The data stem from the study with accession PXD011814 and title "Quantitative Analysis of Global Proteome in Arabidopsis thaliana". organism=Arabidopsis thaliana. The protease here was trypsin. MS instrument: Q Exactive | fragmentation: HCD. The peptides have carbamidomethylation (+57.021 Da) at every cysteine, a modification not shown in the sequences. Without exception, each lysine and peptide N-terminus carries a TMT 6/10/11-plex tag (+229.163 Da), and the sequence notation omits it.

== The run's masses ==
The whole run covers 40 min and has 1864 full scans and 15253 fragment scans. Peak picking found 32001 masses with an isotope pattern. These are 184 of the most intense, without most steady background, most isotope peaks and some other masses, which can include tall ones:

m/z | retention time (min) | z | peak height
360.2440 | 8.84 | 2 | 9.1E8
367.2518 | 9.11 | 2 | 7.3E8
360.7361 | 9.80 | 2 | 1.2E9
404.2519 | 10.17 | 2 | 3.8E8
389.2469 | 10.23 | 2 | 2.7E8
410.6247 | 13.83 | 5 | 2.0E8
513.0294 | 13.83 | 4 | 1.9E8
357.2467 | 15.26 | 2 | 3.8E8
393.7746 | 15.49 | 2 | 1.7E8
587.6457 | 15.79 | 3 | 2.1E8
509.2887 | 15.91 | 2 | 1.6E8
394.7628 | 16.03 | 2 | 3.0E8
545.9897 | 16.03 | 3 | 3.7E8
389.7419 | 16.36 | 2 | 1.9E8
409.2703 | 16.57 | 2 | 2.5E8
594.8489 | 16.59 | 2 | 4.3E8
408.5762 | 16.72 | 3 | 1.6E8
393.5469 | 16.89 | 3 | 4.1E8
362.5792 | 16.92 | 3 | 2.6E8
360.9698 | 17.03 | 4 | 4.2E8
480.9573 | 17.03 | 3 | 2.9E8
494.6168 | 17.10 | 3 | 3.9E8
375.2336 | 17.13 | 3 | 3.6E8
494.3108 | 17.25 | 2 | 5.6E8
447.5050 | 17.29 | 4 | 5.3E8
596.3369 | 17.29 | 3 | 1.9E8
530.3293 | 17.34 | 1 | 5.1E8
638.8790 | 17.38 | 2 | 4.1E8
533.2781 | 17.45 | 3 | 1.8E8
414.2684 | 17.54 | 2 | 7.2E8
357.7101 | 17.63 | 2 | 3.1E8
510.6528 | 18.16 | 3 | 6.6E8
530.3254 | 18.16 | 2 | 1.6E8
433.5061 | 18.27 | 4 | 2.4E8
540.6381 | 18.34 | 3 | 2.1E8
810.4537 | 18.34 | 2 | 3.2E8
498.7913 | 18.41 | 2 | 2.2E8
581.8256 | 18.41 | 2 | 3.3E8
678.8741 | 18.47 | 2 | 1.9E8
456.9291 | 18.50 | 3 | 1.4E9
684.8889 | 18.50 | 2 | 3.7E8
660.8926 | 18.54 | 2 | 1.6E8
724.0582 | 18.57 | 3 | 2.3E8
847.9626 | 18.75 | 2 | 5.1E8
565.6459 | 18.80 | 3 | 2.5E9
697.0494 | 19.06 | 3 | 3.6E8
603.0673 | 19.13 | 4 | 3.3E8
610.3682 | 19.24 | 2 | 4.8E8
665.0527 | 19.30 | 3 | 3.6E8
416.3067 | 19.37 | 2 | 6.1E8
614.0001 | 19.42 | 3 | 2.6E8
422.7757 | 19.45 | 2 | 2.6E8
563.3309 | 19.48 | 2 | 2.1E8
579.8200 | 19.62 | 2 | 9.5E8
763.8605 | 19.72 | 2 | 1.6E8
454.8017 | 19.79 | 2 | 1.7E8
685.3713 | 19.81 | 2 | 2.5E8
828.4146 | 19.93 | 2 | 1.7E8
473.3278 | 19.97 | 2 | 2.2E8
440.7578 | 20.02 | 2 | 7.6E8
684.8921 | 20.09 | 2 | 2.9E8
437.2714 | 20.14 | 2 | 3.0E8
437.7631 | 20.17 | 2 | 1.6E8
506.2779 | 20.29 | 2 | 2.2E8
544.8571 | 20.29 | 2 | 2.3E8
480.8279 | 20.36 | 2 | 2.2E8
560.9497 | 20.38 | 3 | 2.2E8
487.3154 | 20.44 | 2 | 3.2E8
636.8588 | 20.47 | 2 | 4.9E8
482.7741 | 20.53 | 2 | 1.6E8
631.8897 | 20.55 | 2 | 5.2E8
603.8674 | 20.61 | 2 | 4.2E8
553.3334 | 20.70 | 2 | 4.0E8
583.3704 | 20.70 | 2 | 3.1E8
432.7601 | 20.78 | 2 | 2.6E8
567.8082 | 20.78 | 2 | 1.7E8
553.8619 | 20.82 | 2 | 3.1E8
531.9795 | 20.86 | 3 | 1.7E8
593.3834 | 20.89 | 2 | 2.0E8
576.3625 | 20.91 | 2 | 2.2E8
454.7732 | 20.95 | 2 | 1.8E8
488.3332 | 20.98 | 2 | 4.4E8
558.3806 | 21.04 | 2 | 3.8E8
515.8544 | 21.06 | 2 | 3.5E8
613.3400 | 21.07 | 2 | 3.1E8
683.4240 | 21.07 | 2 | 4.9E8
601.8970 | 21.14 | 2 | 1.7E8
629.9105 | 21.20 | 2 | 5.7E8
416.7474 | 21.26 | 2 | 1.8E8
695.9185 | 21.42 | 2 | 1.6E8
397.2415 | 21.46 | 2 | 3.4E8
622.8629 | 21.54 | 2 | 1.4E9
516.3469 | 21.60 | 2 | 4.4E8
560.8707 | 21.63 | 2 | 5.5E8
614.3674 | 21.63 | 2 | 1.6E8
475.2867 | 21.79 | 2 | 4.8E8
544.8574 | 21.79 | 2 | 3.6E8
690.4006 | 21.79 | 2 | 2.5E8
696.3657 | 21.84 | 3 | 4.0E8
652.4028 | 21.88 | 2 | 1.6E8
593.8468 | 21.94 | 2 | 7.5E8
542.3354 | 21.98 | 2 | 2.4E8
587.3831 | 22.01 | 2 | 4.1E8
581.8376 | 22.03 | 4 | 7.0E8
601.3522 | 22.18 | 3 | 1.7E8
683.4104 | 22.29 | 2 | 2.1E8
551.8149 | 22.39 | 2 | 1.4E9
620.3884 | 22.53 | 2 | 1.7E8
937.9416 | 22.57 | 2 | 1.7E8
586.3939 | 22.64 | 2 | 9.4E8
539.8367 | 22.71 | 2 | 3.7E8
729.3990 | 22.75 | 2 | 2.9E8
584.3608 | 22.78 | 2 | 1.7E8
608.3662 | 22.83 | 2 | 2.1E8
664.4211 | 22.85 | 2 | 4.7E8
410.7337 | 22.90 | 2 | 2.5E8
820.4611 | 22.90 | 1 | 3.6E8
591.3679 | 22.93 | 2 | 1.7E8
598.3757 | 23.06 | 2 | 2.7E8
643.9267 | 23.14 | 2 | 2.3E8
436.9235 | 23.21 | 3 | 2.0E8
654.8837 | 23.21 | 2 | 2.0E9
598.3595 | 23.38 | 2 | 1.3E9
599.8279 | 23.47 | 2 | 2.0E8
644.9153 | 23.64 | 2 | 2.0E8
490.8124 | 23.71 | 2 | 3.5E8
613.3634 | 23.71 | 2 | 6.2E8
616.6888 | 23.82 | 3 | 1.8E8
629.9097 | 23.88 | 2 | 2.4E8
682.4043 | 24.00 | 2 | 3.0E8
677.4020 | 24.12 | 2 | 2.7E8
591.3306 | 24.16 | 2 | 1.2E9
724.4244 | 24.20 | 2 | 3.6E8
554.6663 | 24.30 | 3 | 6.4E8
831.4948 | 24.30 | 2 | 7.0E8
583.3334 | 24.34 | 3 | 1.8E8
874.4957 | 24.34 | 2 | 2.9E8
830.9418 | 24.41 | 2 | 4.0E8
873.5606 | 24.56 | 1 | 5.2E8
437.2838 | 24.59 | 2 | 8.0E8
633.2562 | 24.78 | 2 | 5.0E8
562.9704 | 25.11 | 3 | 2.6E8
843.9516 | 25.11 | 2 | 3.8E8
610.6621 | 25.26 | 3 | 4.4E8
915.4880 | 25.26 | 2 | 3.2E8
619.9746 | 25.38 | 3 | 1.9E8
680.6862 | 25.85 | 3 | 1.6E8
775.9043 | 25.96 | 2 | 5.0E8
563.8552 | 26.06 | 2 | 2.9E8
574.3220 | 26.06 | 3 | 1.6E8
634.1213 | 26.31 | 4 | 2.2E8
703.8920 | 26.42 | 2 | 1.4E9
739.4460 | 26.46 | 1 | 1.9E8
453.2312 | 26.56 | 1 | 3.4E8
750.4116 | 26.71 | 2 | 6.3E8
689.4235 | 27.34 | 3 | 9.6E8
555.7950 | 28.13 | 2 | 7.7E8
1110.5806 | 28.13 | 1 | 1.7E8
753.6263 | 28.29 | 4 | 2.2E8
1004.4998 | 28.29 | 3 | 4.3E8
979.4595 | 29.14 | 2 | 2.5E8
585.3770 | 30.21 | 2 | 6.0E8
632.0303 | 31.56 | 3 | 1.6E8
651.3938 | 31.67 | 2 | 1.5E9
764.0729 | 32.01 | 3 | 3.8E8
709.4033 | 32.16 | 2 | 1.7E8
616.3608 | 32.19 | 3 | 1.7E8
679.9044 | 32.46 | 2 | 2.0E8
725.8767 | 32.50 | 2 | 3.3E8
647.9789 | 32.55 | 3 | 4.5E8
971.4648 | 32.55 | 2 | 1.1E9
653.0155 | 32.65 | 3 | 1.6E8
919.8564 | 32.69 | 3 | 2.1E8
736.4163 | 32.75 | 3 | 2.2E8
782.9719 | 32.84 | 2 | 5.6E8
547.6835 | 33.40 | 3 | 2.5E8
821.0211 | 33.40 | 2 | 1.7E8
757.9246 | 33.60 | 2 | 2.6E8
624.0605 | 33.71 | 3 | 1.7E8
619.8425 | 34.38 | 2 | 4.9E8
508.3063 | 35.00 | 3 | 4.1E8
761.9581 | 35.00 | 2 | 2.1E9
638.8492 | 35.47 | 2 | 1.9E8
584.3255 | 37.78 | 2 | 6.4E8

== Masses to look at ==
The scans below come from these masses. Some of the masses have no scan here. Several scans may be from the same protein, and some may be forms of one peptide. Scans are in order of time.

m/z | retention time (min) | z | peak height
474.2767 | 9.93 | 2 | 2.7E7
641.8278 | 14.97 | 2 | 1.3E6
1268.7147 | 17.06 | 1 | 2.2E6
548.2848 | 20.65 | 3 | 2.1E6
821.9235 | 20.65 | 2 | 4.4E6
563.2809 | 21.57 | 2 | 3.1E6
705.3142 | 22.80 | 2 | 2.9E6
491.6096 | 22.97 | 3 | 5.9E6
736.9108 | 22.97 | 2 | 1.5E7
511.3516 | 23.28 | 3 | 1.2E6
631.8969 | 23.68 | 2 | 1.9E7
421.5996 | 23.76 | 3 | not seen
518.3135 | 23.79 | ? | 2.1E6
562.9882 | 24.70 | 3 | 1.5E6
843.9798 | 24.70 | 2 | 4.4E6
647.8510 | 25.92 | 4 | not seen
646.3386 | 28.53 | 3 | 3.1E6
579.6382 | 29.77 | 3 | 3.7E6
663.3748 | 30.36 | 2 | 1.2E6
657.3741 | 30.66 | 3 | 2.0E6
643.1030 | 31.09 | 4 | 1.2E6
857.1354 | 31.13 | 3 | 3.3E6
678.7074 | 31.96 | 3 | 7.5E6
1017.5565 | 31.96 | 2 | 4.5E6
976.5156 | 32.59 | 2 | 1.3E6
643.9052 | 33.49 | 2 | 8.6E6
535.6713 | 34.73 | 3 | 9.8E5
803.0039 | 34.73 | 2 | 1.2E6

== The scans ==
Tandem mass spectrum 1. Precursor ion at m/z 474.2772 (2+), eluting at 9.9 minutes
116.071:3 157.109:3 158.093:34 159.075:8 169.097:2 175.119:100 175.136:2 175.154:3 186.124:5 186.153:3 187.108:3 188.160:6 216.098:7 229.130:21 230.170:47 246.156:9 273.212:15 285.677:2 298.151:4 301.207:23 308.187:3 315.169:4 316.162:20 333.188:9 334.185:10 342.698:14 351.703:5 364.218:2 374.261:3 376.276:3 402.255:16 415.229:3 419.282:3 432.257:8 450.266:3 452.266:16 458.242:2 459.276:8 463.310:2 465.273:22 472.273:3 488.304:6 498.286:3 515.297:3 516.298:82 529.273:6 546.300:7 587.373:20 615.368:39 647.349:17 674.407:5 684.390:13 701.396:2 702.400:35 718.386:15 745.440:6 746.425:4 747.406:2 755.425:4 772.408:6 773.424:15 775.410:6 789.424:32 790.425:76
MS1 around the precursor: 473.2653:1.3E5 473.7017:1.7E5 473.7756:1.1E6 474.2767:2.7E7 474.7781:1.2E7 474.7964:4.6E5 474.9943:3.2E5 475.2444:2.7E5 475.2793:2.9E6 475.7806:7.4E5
Best candidate: ATNVSAR
Estimated confidence: almost certain
From: 5-methyltetrahydropteroyltriglutamate--homocysteine methyltransferase 1 (MS1, O50008)
Marked peaks:
175.119,y1
246.156,y2
333.188,y3
432.257,y4
546.300,y5
647.349,y6
301.207,b1
402.255,b2
516.298,b3
615.368,b4
702.400,b5
157.109,y1-H2O
158.093,y1-NH3
229.130,y2-NH3
316.162,y3-NH3
415.229,y4-NH3
529.273,y5-NH3
315.169,y6-H2O++
498.286,b3-H2O
684.390,b5-H2O
755.425,b6-H2O
273.212,a1
374.261,a2
488.304,a3
587.373,a4
674.407,a5
465.273,p-H2O++
159.075,internal-SA
169.097,internal-VS-H2O
187.108,internal-VS
216.098,internal-TN
230.170,tag ion

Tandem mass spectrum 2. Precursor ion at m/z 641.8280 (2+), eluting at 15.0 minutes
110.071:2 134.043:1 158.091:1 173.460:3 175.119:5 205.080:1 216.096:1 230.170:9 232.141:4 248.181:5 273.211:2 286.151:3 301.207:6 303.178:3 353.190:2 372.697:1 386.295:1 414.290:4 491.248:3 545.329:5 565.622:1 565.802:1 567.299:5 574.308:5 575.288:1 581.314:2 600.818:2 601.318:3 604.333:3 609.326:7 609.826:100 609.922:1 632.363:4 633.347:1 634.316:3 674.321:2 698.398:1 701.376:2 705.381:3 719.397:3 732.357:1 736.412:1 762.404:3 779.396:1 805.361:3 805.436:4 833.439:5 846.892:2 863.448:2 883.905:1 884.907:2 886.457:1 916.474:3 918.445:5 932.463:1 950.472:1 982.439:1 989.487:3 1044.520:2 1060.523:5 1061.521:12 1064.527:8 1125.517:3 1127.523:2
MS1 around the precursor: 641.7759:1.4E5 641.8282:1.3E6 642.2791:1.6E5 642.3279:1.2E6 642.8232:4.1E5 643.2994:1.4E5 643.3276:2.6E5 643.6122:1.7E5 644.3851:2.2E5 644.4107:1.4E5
Best candidate: ALMSSNM[Oxidation]QR
Estimated confidence: almost certain
From: DNA-directed RNA polymerase subunit beta (rpoB, P50546)
Marked peaks:
175.119,y1
303.178,y2
982.439,y8
301.207,b1
414.290,b2
545.329,b3
632.363,b4
719.397,b5
833.439,b6
158.091,y1-NH3
286.151,y2-NH3
674.321,y6-CH4SO
805.361,y7-CH4SO
918.445,y8-CH4SO
701.376,b5-H2O
916.474,b7-CH4SO
273.211,a1
386.295,a2
609.826,p-CH4SO++
230.170,tag ion

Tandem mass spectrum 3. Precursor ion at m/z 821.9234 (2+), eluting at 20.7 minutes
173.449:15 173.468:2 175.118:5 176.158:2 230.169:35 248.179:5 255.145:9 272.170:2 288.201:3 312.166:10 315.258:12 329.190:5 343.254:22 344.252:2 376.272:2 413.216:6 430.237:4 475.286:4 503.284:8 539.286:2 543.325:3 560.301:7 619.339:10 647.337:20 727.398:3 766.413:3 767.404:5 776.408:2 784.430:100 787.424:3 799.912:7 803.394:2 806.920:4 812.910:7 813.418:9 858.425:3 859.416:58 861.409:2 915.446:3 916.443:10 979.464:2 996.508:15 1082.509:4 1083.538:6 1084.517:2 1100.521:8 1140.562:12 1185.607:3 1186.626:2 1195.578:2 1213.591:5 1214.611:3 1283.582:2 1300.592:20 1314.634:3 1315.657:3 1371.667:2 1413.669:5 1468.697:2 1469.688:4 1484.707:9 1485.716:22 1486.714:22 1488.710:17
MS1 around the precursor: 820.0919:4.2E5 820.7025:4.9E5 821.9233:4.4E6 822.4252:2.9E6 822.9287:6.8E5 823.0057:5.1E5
Best candidate: LCGSPDGPSITGPR
Estimated confidence: almost certain
From: hypothetical protein (AXX17_At2g32950, A0A178VZS0)
Marked peaks:
175.118,y1
272.170,y2
329.190,y3
430.237,y4
543.325,y5
727.398,y7
784.430,y8
996.508,y10
1083.538,y11
1140.562,y12
1300.592,y13
343.254,b1
503.284,b2
560.301,b3
647.337,b4
859.416,b6
916.443,b7
1100.521,b9
1213.591,b10
1314.634,b11
1371.667,b12
255.145,y2-NH3
312.166,y3-NH3
413.216,y4-NH3
766.413,y8-H2O
767.404,y8-NH3
1283.582,y13-NH3
1082.509,b9-H2O
1195.578,b10-H2O
315.258,a1
475.286,a2
619.339,a4
1185.607,a10
812.910,p-H2O++
813.418,p-NH3++
230.169,tag ion

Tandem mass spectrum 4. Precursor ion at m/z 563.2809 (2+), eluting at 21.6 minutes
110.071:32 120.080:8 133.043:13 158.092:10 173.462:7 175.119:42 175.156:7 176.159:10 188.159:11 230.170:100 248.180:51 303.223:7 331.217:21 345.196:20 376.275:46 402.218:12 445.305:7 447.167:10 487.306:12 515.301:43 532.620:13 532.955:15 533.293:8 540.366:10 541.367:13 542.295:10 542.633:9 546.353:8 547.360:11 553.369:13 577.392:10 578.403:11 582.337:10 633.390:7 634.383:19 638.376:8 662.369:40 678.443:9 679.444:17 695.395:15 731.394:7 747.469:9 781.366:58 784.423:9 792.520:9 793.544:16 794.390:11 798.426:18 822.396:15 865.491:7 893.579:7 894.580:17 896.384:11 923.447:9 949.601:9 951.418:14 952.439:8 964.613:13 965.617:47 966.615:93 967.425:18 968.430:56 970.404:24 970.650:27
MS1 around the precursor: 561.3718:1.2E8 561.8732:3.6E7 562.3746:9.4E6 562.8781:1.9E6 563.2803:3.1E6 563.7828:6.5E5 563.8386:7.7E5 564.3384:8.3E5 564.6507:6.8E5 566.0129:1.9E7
Best candidate: DGLFCER
Estimated confidence: almost certain
From: DNA-directed RNA polymerase subunit beta' (rpoC1, P56763)
Marked peaks:
175.119,y1
781.366,y6
345.196,b1
402.218,b2
515.301,b3
662.369,b4
822.396,b5
158.092,y1-NH3
447.167,y3-NH3
487.306,a3
120.080,imm(F)
133.043,imm(C(cam))
230.170,tag ion

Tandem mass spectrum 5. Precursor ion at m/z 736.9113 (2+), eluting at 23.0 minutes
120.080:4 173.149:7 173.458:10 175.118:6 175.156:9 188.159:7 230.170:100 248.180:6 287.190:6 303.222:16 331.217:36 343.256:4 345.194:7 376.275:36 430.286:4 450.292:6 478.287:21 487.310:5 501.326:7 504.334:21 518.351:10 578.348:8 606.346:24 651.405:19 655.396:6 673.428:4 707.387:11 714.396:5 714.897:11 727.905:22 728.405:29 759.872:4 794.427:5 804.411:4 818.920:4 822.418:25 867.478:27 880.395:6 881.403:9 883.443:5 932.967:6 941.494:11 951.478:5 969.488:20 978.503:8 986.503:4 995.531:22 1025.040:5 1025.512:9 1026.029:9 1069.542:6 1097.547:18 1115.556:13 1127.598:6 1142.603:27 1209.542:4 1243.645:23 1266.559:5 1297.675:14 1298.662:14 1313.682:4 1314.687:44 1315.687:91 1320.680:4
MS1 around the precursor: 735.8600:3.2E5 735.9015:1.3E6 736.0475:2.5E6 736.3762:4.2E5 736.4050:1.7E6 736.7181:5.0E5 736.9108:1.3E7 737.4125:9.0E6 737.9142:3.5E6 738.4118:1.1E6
Best candidate: TFQESFQK
Estimated confidence: almost certain
From: Carbamoyl phosphate synthase arginine-specific large chain, chloroplastic (CARB, Q42601)
Marked peaks:
376.275,y1
504.334,y2
651.405,y3
867.478,y5
995.531,y6
1142.603,y7
331.217,b1
478.287,b2
606.346,b3
822.418,b5
969.488,b6
1097.547,b7
487.310,y2-NH3
978.503,y6-NH3
804.411,b5-H2O
951.478,b6-H2O
303.222,a1
450.292,a2
578.348,a3
794.427,a5
941.494,a6
727.905,p-H2O++
728.405,p-NH3++
120.080,imm(F)
230.170,tag ion

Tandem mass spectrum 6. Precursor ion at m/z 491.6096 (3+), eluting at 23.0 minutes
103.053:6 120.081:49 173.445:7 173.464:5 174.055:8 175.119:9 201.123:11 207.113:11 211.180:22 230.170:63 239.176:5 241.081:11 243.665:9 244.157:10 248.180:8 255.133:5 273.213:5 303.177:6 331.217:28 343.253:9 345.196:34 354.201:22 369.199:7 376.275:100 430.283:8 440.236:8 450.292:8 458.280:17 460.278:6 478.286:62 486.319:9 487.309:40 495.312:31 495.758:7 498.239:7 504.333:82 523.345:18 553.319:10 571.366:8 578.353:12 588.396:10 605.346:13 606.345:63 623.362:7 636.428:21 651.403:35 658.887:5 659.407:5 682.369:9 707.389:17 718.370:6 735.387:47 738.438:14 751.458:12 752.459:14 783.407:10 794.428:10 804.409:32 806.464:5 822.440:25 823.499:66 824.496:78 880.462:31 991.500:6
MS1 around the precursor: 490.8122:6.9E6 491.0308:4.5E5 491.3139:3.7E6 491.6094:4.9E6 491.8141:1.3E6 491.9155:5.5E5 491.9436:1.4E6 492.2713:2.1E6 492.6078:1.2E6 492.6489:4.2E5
The same neutral mass as scan 5, in a different charge state and at about the same time. Shared peaks include that scan's b1, b2, b3, y1, y2 and y3.
Best candidate: TFQESFQK
Estimated confidence: almost certain
From: Carbamoyl phosphate synthase arginine-specific large chain, chloroplastic (CARB, Q42601)
Marked peaks:
376.275,y1
504.333,y2
651.403,y3
738.438,y4
331.217,b1
478.286,b2
606.345,b3
735.387,b4
487.309,y2-NH3
244.157,y2-NH3++
460.278,b2-H2O
804.409,b5-H2O
450.292,a2
578.353,a3
707.389,a4
120.081,imm(F)
230.170,tag ion

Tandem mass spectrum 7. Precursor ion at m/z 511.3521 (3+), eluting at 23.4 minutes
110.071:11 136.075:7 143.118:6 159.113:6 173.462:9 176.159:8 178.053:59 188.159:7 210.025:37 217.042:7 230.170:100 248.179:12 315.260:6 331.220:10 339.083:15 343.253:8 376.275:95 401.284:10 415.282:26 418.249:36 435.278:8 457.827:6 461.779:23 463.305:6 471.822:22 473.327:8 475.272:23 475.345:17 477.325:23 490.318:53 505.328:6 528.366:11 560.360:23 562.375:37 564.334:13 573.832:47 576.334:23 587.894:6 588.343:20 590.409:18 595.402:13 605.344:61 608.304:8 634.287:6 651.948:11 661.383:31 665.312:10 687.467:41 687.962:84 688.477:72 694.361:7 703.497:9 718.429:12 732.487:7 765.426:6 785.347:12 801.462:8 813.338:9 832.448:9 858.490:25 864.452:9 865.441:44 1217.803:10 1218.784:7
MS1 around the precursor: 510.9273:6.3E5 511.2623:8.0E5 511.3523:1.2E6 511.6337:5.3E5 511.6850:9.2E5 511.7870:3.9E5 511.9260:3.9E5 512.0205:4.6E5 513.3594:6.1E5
Best candidate: IKEIITK
Estimated confidence: about even
Other possibilities: IKELLTK [about even]
Mass alone cannot separate the I and L versions.
From: Cytokinin hydroxylase (CYP735A2, Q9ZW95) (or a close relative)
Marked peaks for the first candidate:
376.275,y1
477.325,y2
590.409,y3
703.497,y4
595.402,y6++
343.253,b1
415.282,b3++
471.822,b4++
528.366,b5++
463.305,b4-NH3++
315.260,a1
230.170,tag ion

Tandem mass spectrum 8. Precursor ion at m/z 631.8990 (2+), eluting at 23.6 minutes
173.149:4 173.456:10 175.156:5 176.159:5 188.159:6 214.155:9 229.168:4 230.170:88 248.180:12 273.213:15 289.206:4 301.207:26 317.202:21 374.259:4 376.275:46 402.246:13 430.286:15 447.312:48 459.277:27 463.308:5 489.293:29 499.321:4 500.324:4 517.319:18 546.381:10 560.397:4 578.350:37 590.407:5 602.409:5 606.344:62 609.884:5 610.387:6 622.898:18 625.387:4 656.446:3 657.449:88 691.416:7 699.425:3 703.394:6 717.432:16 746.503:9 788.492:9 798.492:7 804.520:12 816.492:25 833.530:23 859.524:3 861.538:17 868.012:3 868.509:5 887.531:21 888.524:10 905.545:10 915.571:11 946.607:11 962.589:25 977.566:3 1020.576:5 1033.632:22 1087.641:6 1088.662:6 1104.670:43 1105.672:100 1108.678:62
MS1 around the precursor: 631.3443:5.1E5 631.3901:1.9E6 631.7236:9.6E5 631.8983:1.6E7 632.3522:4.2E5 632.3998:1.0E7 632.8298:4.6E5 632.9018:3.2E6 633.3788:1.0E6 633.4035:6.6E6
Best candidate: ATGFPIAK
Estimated confidence: almost certain
From: Carbamoyl phosphate synthase arginine-specific large chain, chloroplastic (CARB, Q42601)
Marked peaks:
376.275,y1
447.312,y2
560.397,y3
657.449,y4
804.520,y5
861.538,y6
962.589,y7
301.207,b1
459.277,b3
606.344,b4
703.394,b5
430.286,y2-NH3
273.213,a1
374.259,a2
578.350,a4
622.898,p-H2O++
230.170,tag ion

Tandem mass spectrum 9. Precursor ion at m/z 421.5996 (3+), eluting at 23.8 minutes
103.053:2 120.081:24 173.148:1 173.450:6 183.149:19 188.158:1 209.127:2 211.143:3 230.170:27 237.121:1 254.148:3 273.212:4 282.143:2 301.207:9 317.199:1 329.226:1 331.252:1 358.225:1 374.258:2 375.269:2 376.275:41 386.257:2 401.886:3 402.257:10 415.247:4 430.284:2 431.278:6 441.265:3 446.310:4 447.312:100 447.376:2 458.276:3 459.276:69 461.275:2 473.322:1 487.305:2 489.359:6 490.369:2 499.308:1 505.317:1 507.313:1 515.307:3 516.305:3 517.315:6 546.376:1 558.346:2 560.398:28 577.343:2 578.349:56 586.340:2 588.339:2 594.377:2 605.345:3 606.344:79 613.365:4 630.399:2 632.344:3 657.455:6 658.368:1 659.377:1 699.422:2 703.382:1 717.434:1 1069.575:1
The same neutral mass as scan 8, in a different charge state and at about the same time. Shared peaks include that scan's b1, b3, b4, y1, y2, y3 and y4.
Best candidate: ATGFPIAK
Estimated confidence: almost certain
From: Carbamoyl phosphate synthase arginine-specific large chain, chloroplastic (CARB, Q42601)
Marked peaks:
376.275,y1
447.312,y2
560.398,y3
657.455,y4
329.226,y4++
431.278,y6++
301.207,b1
402.257,b2
459.276,b3
606.344,b4
430.284,y2-NH3
441.265,b3-H2O
588.339,b4-H2O
273.212,a1
374.258,a2
578.349,a4
183.149,internal-PI-CO
211.143,internal-PI
120.081,imm(F)
230.170,tag ion

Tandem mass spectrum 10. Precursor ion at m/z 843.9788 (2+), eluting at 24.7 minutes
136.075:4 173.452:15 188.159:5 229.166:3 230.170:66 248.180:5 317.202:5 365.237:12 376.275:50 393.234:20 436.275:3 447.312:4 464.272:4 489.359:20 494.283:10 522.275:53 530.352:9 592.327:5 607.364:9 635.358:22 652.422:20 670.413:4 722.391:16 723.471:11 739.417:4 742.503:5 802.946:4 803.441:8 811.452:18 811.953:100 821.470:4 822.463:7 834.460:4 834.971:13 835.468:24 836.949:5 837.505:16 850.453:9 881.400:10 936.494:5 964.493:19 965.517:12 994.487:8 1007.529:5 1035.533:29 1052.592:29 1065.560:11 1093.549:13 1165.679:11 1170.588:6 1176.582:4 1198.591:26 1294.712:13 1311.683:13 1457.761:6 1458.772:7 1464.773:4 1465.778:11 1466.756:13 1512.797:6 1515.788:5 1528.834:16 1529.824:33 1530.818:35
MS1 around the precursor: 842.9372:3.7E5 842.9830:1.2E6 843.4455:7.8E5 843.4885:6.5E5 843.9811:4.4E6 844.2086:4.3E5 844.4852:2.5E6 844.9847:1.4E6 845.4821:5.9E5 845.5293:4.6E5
Best candidate: YEISQNAYIK
Estimated confidence: almost certain
From: ER membrane protein complex subunit 8/9 homolog (EMB2731, Q9FG71)
Marked peaks:
376.275,y1
489.359,y2
652.422,y3
837.505,y5
1052.592,y7
1165.679,y8
1294.712,y9
393.234,b1
522.275,b2
635.358,b3
722.391,b4
850.453,b5
964.493,b6
1035.533,b7
1198.591,b8
1311.683,b9
365.237,a1
494.283,a2
607.364,a3
936.494,a6
1007.529,a7
834.971,p-H2O++
835.468,p-NH3++
136.075,imm(Y)
230.170,tag ion
Probable second peptide in the scan: SFQCELVM[Oxidation]AK/2 at m/z 843.95, with y2 447.312, b2 464.272, b3 592.327, b5 881.400, b6 994.487, b7 1093.549

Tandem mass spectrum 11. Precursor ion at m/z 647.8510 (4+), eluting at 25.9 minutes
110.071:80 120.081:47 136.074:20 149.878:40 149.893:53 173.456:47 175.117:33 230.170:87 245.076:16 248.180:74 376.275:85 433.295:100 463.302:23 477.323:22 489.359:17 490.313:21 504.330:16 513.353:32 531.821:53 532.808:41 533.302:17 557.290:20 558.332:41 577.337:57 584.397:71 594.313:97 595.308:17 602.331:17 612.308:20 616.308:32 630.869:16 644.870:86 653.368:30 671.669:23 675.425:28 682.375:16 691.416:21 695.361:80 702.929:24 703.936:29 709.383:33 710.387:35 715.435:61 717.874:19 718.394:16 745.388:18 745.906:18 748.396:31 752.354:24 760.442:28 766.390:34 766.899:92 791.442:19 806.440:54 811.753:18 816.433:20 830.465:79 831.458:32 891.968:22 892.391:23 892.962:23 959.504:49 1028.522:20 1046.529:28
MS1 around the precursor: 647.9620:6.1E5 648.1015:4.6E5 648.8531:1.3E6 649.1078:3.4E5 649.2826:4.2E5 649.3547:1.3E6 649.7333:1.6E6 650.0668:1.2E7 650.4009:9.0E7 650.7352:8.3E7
Best candidate: WKDVTDVDDHLDDVTK
Estimated confidence: almost certain
From: ER membrane protein complex subunit 8/9 homolog (EMB2731, Q9FG71)
Marked peaks:
376.275,y1
477.323,y2
691.416,y4
806.440,y5
602.331,b6++
709.383,b8++
766.899,b9++
557.290,b10+++
891.968,b11++
671.669,b13+++
110.071,imm(H)
230.170,tag ion

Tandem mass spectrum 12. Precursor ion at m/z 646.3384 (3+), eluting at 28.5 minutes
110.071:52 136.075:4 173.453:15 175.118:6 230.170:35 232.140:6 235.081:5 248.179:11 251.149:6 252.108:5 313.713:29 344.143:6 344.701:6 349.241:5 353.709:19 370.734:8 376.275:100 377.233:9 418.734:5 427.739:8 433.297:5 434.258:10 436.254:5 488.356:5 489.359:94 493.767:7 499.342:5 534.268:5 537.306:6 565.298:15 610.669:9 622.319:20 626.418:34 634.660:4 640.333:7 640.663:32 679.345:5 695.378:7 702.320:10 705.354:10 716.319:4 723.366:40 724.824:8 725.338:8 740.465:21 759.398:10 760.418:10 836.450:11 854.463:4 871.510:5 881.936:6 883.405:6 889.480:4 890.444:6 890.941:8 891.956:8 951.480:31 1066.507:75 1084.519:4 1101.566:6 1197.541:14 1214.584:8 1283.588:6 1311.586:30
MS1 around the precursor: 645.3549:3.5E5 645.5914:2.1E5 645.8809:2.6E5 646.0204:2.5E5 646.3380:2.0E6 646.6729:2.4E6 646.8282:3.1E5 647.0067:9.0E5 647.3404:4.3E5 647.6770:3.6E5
Best candidate: FGMGTLDDMNHLK
Estimated confidence: almost certain
From: DNA-directed RNA polymerase subunit beta (rpoB, P50546)
Marked peaks:
376.275,y1
489.359,y2
626.418,y3
313.713,y3++
740.465,y4
370.734,y4++
871.510,y5
436.254,y5++
493.767,y6++
1101.566,y7
377.233,b1
434.258,b2
565.298,b3
622.319,b4
723.366,b5
836.450,b6
951.480,b7
1066.507,b8
1197.541,b9
1311.586,b10
724.824,b11++
854.463,y5-NH3
427.739,y5-NH3++
1084.519,y7-NH3
705.354,b5-H2O
716.319,b11-NH3++
349.241,a1
537.306,a3
695.378,a5
1283.588,a10
640.333,p-H2O+++
640.663,p-NH3+++
251.149,internal-HL
252.108,internal-NH
344.143,internal-LDD
110.071,imm(H)
230.170,tag ion

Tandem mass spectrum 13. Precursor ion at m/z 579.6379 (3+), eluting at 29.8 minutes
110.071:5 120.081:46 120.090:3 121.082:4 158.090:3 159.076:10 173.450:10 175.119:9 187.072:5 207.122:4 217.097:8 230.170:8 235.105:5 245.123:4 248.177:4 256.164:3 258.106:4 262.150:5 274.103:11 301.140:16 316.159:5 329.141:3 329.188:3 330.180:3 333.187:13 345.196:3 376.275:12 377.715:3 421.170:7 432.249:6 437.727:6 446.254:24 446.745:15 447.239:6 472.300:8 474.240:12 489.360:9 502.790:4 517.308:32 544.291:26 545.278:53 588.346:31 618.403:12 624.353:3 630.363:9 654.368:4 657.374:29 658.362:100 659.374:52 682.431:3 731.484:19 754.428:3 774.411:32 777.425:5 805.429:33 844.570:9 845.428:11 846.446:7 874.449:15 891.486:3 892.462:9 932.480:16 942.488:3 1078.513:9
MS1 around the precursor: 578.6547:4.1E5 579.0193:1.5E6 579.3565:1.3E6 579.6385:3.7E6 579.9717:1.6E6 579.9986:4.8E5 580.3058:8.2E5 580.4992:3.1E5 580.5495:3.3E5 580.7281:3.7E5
Best candidate: DEALFSAN[Deamidated]AAALASR
Estimated confidence: almost certain
From: 5-methyltetrahydropteroyltriglutamate--homocysteine methyltransferase 1 (MS1, O50008)
Marked peaks:
175.119,y1
262.150,y2
333.187,y3
517.308,y5
588.346,y6
774.411,y8
932.480,y10
345.196,b1
474.240,b2
545.278,b3
658.362,b4
805.429,b5
892.462,b6
1078.513,b8
158.090,y1-NH3
245.123,y2-NH3
316.159,y3-NH3
874.449,b6-H2O
630.363,a4
159.076,internal-SA
187.072,internal-AN[Deamidated]
256.164,internal-AAL
258.106,internal-AN[Deamidated]A
274.103,internal-SAN[Deamidated]
421.170,internal-FSAN[Deamidated]
120.081,imm(F)
230.170,tag ion
121.082,imm(F) M+1

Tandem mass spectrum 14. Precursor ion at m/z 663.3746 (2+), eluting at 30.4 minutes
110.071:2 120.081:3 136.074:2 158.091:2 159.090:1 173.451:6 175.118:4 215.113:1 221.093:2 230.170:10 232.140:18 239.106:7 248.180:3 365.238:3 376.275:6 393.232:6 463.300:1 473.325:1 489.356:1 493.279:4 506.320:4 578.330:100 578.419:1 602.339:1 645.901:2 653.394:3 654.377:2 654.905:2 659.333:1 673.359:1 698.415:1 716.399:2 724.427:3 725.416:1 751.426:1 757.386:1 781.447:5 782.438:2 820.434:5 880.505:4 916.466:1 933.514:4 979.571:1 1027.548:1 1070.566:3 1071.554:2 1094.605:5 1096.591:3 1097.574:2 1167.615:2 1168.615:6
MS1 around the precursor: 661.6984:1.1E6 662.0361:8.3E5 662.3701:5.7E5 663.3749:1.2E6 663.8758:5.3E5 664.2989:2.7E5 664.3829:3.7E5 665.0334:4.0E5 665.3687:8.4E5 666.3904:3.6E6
Best candidate: YLFAGVVDGR
Estimated confidence: almost certain
From: 5-methyltetrahydropteroyltriglutamate--homocysteine methyltransferase 1 (MS1, O50008) (or a close relative)
Marked peaks:
175.118,y1
232.140,y2
673.359,y7
820.434,y8
933.514,y9
393.232,b1
506.320,b2
653.394,b3
724.427,b4
781.447,b5
880.505,b6
979.571,b7
1094.605,b8
158.091,y1-NH3
215.113,y2-NH3
365.238,a1
654.377,p-H2O++
120.081,imm(F)
136.074,imm(Y)
230.170,tag ion

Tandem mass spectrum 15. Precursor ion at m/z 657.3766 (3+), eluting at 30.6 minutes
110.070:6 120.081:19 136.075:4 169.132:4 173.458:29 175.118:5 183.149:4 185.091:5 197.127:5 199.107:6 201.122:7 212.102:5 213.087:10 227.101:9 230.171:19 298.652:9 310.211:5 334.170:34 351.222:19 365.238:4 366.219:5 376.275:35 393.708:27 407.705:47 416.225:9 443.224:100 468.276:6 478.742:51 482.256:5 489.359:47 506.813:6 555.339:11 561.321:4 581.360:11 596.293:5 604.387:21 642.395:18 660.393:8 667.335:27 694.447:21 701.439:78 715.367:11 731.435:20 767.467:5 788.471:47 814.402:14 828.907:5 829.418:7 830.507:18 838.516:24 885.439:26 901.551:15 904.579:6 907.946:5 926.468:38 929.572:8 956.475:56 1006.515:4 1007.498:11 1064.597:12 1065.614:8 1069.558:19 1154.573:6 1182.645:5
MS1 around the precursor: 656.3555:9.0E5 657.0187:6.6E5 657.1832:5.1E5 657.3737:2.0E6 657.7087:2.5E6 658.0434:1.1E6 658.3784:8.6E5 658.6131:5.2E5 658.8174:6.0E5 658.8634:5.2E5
Best candidate: HDNAFAALLSPDIK
Estimated confidence: almost certain
From: hypothetical protein (AXX17_At2g32950, A0A178VZS0)
Marked peaks:
376.275,y1
489.359,y2
604.387,y3
701.439,y4
351.222,y4++
788.471,y5
901.551,y6
482.256,b2
596.293,b3
298.652,b3++
667.335,b4
334.170,b4++
814.402,b5
407.705,b5++
885.439,b6
443.224,b6++
956.475,b7
478.742,b7++
1069.558,b8
1182.645,b9
185.091,internal-SP
201.122,internal-LS
213.087,internal-PD
110.070,imm(H)
120.081,imm(F)
230.171,tag ion

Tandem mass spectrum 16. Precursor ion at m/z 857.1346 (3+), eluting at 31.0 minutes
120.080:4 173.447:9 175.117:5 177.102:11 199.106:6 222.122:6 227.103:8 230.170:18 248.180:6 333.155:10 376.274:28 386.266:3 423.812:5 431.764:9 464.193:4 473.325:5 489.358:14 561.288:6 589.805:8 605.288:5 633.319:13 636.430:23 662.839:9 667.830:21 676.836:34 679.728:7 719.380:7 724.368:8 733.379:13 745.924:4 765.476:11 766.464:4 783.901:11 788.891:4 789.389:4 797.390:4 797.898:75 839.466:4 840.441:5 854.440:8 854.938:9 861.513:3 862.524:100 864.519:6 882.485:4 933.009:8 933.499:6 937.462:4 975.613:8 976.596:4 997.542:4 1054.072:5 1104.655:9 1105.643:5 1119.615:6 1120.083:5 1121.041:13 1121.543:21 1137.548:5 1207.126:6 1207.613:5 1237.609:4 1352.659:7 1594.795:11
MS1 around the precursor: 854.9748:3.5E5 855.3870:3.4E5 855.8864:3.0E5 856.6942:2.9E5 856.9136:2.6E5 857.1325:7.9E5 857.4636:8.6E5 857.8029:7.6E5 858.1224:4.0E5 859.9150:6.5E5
Best candidate: RPSSSFTEGSSIEIPEFLK
Estimated confidence: almost certain
From: Cell division protein FtsZ homolog 2-2, chloroplastic (FTSZ2-2, Q9LXJ0)
Marked peaks:
376.274,y1
489.358,y2
636.430,y3
765.476,y4
862.524,y5
431.764,y5++
975.613,y6
1104.655,y7
386.266,b1
561.288,b8++
589.805,b9++
633.319,b10++
1352.659,b11
676.836,b11++
733.379,b12++
1594.795,b13
797.898,b13++
854.440,b14++
667.830,b11-H2O++
724.368,b12-H2O++
788.891,b13-H2O++
789.389,b13-NH3++
199.106,internal-PE-CO
227.103,internal-PE
120.080,imm(F)
230.170,tag ion
854.938,b14++ M+1

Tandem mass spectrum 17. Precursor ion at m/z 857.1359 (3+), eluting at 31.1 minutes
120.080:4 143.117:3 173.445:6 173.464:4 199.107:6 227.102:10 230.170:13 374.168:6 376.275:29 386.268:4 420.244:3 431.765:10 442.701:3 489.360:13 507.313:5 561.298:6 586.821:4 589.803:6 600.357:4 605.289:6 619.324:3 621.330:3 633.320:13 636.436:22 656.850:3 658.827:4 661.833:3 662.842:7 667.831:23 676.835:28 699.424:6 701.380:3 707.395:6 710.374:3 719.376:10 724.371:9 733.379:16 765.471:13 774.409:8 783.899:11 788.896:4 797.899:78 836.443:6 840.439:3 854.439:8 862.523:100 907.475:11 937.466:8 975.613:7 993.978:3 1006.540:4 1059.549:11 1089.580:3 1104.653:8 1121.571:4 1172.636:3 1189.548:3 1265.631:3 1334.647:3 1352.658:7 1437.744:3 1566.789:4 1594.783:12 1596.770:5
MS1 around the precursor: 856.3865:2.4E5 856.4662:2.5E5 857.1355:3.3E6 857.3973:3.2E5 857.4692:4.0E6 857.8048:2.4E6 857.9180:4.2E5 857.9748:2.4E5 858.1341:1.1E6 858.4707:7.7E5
The same precursor as scan 16 and at about the same time. Shared peaks include that scan's y1, y2, y3, y4, y5, y5++, y6 and y7.
Best candidate: RPSSSFTEGSSIEIPEFLK
Estimated confidence: almost certain
From: Cell division protein FtsZ homolog 2-2, chloroplastic (FTSZ2-2, Q9LXJ0)
Marked peaks:
376.275,y1
489.360,y2
636.436,y3
765.471,y4
862.523,y5
431.765,y5++
975.613,y6
1104.653,y7
386.268,b1
1121.571,b8
561.298,b8++
589.803,b9++
1265.631,b10
633.320,b10++
1352.658,b11
676.835,b11++
733.379,b12++
1594.783,b13
797.899,b13++
854.439,b14++
1334.647,b11-H2O
667.831,b11-H2O++
724.371,b12-H2O++
788.896,b13-H2O++
1566.789,a13
199.107,internal-PE-CO
227.102,internal-PE
374.168,internal-PEF
120.080,imm(F)
230.170,tag ion

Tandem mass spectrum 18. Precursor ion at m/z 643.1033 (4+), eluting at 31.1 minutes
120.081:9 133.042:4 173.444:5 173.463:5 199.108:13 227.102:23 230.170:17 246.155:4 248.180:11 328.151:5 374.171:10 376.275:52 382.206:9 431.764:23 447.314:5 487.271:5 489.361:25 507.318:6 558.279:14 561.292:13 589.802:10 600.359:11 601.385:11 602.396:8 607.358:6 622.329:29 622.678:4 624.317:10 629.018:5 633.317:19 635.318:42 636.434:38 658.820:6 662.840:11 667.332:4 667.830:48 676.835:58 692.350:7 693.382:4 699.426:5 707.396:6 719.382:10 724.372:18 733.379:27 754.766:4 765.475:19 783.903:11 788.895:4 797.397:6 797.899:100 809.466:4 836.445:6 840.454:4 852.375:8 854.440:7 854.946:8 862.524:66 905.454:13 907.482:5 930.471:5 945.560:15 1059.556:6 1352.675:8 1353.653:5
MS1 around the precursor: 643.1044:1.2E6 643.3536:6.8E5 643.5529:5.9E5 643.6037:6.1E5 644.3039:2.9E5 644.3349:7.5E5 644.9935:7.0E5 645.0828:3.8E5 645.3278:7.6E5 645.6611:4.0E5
Same neutral mass as scan 17, at another charge and at about the same time. Shared peaks include that scan's b13++, b14++, y1, y2, y3, y4, y5 and y5++.
Best candidate: RPSSSFTEGSSIEIPEFLK
Estimated confidence: almost certain
From: Cell division protein FtsZ homolog 2-2, chloroplastic (FTSZ2-2, Q9LXJ0)
Marked peaks:
376.275,y1
489.361,y2
636.434,y3
765.475,y4
862.524,y5
431.764,y5++
561.292,b8++
589.802,b9++
633.317,b10++
1352.675,b11
676.835,b11++
733.379,b12++
797.899,b13++
854.440,b14++
600.359,y8-H2O++
624.317,b10-H2O++
667.830,b11-H2O++
724.372,b12-H2O++
788.895,b13-H2O++
199.108,internal-PE-CO
227.102,internal-PE
374.171,internal-PEF
120.081,imm(F)
230.170,tag ion
854.946,b14++ M+1

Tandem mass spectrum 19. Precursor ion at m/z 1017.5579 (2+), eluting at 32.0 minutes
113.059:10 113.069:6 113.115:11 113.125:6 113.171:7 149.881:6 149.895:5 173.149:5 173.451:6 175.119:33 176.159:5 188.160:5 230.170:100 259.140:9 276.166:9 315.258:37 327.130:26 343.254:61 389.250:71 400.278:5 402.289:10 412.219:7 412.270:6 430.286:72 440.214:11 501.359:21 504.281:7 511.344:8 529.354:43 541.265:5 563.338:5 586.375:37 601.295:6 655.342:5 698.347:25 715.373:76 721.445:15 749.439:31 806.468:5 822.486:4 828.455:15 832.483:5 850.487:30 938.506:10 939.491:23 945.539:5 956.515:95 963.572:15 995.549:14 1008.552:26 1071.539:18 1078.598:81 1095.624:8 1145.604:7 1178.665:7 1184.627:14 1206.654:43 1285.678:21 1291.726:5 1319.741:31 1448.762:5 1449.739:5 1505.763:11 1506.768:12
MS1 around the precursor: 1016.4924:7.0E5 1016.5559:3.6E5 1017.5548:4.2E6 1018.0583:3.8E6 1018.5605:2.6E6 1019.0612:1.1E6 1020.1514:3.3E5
Best candidate: LSVGYTLDQIPNDITR
Estimated confidence: almost certain
From: Carbamoyl phosphate synthase arginine-specific large chain, chloroplastic (CARB, Q42601)
Marked peaks:
175.119,y1
276.166,y2
389.250,y3
504.281,y4
715.373,y6
828.455,y7
956.515,y8
1071.539,y9
1184.627,y10
1285.678,y11
1505.763,y13
343.254,b1
430.286,b2
529.354,b3
586.375,b4
749.439,b5
850.487,b6
963.572,b7
1078.598,b8
1206.654,b9
1319.741,b10
259.140,y2-NH3
601.295,y5-NH3
698.347,y6-NH3
938.506,y8-H2O
939.491,y8-NH3
511.344,b3-H2O
832.483,b6-H2O
315.258,a1
402.289,a2
501.359,a3
721.445,a5
822.486,a6
1178.665,a9
1008.552,p-H2O++
327.130,internal-PND
440.214,internal-IPND
230.170,tag ion
1506.768,y13 M+1

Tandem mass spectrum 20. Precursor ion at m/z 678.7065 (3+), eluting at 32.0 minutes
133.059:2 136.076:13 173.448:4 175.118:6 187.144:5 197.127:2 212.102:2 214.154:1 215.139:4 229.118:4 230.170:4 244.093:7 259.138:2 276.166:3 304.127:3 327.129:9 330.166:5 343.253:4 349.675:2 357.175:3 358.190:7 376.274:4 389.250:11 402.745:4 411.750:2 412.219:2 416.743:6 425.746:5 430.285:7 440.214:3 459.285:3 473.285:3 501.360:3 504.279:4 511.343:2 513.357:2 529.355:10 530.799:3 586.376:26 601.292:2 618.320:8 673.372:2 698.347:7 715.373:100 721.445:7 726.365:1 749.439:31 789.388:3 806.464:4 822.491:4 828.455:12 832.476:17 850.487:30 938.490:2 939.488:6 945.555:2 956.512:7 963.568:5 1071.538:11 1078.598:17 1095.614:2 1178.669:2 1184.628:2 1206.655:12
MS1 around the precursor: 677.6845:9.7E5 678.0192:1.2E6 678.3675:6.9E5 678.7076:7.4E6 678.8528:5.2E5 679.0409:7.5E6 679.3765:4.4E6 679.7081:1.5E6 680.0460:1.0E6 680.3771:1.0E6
The same neutral mass as scan 19, at another charge and at about the same time. Shared peaks include that scan's y2, y3, y4, y6, y7, y8, y9 and y10.
Best candidate: LSVGYTLDQIPNDITR
Estimated confidence: almost certain
From: Carbamoyl phosphate synthase arginine-specific large chain, chloroplastic (CARB, Q42601)
Marked peaks:
175.118,y1
276.166,y2
389.250,y3
504.279,y4
618.320,y5
715.373,y6
358.190,y6++
828.455,y7
956.512,y8
1071.538,y9
1184.628,y10
343.253,b1
430.285,b2
529.355,b3
586.376,b4
749.439,b5
850.487,b6
963.568,b7
1078.598,b8
1206.655,b9
259.138,y2-NH3
601.292,y5-NH3
698.347,y6-NH3
349.675,y6-NH3++
939.488,y8-NH3
511.343,b3-H2O
832.476,b6-H2O
945.555,b7-H2O
501.360,a3
721.445,a5
822.491,a6
187.144,internal-TL-CO
197.127,internal-TL-H2O
212.102,internal-PN
215.139,internal-TL
229.118,internal-LD
244.093,internal-DQ
327.129,internal-PND
330.166,internal-TLD
357.175,internal-LDQ
440.214,internal-IPND
136.076,imm(Y)
230.170,tag ion

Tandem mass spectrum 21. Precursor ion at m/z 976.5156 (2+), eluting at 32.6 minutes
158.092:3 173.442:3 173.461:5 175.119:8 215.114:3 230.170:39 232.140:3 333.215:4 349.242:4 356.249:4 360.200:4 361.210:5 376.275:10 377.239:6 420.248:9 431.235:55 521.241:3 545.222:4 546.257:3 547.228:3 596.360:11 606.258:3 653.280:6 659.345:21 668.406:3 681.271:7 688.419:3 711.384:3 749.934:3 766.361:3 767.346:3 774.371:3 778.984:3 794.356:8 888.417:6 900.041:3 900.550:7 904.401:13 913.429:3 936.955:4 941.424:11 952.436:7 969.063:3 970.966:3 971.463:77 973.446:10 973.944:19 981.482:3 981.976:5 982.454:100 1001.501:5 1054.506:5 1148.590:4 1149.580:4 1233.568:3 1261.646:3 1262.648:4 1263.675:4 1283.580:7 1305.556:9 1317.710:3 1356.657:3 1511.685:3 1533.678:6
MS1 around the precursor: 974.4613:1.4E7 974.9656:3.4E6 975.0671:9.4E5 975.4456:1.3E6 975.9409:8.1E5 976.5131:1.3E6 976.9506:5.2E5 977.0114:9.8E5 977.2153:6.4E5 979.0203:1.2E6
Best candidate: FPESQYFLDGYK
Estimated confidence: highly likely
From: hypothetical protein (At4g22530, A0A384KVM0)
Marked peaks:
376.275,y1
596.360,y3
711.384,y4
1262.648,y8
377.239,b1
981.482,b6
1356.657,b9
349.242,a1
230.170,tag ion

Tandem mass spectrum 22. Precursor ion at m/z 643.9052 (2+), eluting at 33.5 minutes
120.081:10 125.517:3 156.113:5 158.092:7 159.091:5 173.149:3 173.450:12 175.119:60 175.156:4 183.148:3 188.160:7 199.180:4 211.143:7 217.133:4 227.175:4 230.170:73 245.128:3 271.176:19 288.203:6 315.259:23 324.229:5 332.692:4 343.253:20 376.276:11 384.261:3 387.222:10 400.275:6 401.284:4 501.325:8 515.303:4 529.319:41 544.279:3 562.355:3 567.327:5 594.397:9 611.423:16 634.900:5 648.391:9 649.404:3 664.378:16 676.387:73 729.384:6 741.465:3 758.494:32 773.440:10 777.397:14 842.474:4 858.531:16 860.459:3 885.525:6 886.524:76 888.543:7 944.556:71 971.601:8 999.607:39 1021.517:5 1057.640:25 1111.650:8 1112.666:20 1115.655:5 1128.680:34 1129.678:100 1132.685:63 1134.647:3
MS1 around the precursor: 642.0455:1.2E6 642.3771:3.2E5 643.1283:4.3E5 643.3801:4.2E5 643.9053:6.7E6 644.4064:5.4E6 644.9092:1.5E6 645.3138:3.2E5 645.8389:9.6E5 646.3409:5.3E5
Best candidate: IGEFPLIIR
Estimated confidence: almost certain
From: Carbamoyl phosphate synthase arginine-specific large chain, chloroplastic (CARB, Q42601)
Marked peaks:
175.119,y1
288.203,y2
401.284,y3
611.423,y5
758.494,y6
944.556,y8
343.253,b1
400.275,b2
529.319,b3
676.387,b4
773.440,b5
886.524,b6
999.607,b7
158.092,y1-NH3
271.176,y2-NH3
384.261,y3-NH3
594.397,y5-NH3
741.465,y6-NH3
315.259,a1
501.325,a3
648.391,a4
858.531,a6
634.900,p-H2O++
183.148,internal-PL-CO
199.180,internal-LI-CO
211.143,internal-PL
217.133,internal-FP-CO
227.175,internal-LI
245.128,internal-FP
324.229,internal-PLI
120.081,imm(F)
230.170,tag ion

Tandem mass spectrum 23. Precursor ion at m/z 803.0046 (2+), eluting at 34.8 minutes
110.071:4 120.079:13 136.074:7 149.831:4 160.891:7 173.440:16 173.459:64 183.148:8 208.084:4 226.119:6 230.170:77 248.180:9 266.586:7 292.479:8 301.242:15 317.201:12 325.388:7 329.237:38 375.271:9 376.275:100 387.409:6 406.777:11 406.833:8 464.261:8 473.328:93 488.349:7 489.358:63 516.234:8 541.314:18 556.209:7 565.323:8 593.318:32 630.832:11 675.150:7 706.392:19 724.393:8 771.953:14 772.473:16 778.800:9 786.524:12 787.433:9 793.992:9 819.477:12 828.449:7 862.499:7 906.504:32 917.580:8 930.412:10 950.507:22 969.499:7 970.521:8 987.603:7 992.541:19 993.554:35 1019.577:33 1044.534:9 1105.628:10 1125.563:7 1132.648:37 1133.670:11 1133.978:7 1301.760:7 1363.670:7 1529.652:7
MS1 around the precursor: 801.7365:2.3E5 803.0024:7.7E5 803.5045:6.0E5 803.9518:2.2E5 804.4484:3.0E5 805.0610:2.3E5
Best candidate: SFELLSLLPK
Estimated confidence: almost certain
From: 5-methyltetrahydropteroyltriglutamate--homocysteine methyltransferase 1 (MS1, O50008)
Marked peaks:
376.275,y1
473.328,y2
786.524,y5
317.201,b1
464.261,b2
593.318,b3
706.392,b4
819.477,b5
906.504,b6
1019.577,b7
565.323,a3
793.992,p-H2O++
120.079,imm(F)
230.170,tag ion

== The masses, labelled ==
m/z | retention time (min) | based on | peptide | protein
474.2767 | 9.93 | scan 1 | ATNVSAR | MS1
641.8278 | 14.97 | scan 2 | ALMSSNM[Oxidation]QR | rpoB
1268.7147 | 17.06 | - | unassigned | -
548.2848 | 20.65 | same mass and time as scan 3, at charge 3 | LCGSPDGPSITGPR | hypothetical protein (A0A178VZS0)
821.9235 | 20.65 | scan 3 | LCGSPDGPSITGPR | hypothetical protein (A0A178VZS0)
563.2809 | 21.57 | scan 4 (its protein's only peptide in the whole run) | DGLFCER | rpoC1 (rests on one peptide)
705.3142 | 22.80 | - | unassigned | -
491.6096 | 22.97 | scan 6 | TFQESFQK | CARB
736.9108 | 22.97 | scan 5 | TFQESFQK | CARB
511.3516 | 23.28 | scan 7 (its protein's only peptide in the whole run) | IKEIITK (I or L uncertain) | CYP735A2 (or a close relative) (rests on one peptide)
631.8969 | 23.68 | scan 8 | ATGFPIAK | CARB
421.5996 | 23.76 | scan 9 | ATGFPIAK | CARB
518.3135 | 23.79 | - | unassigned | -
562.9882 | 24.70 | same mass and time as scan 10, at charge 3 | YEISQNAYIK | EMB2731
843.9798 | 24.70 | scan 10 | YEISQNAYIK | EMB2731
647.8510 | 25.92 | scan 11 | WKDVTDVDDHLDDVTK | EMB2731
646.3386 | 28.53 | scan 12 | FGMGTLDDMNHLK | rpoB
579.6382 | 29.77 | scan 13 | DEALFSAN[Deamidated]AAALASR | MS1
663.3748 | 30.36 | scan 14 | YLFAGVVDGR | MS1 (or a close relative)
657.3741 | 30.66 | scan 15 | HDNAFAALLSPDIK | hypothetical protein (A0A178VZS0)
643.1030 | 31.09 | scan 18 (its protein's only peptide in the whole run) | RPSSSFTEGSSIEIPEFLK | FTSZ2-2 (rests on one peptide)
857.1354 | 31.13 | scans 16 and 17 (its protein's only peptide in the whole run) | RPSSSFTEGSSIEIPEFLK | FTSZ2-2 (rests on one peptide)
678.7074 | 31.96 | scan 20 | LSVGYTLDQIPNDITR | CARB
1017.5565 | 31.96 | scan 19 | LSVGYTLDQIPNDITR | CARB
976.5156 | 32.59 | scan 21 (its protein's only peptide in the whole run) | FPESQYFLDGYK | hypothetical protein (A0A384KVM0) (rests on one peptide)
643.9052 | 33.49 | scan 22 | IGEFPLIIR | CARB
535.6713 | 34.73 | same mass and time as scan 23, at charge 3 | SFELLSLLPK | MS1
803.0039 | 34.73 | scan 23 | SFELLSLLPK | MS1

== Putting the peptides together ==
- Scans 1, 13, 14 and 23: 4 peptides of 5-methyltetrahydropteroyltriglutamate--homocysteine methyltransferase 1 (MS1, O50008). These scans cover residues 174-183, 287-296, 373-387 and 413-419 of its 765 residues. 1 of the peptides could also come from a close relative.
- Scans 2 and 12: 2 peptides of DNA-directed RNA polymerase subunit beta (rpoB, P50546). These scans cover residues 298-310 and 544-552 of its 1072 residues.
- Scans 3 and 15: 2 peptides of hypothetical protein (AXX17_At2g32950, A0A178VZS0). These scans cover residues 44-57 and 93-106 of its 364 residues.
- Scans 5, 6, 8, 9, 19, 20 and 22: 4 peptides of Carbamoyl phosphate synthase arginine-specific large chain, chloroplastic (CARB, Q42601). These scans cover residues 253-261, 406-413, 418-433 and 481-488 of its 1187 residues.
- Scans 10 and 11: 2 peptides of ER membrane protein complex subunit 8/9 homolog (EMB2731, Q9FG71). These scans cover residues 11-20 and 184-199 of its 208 residues.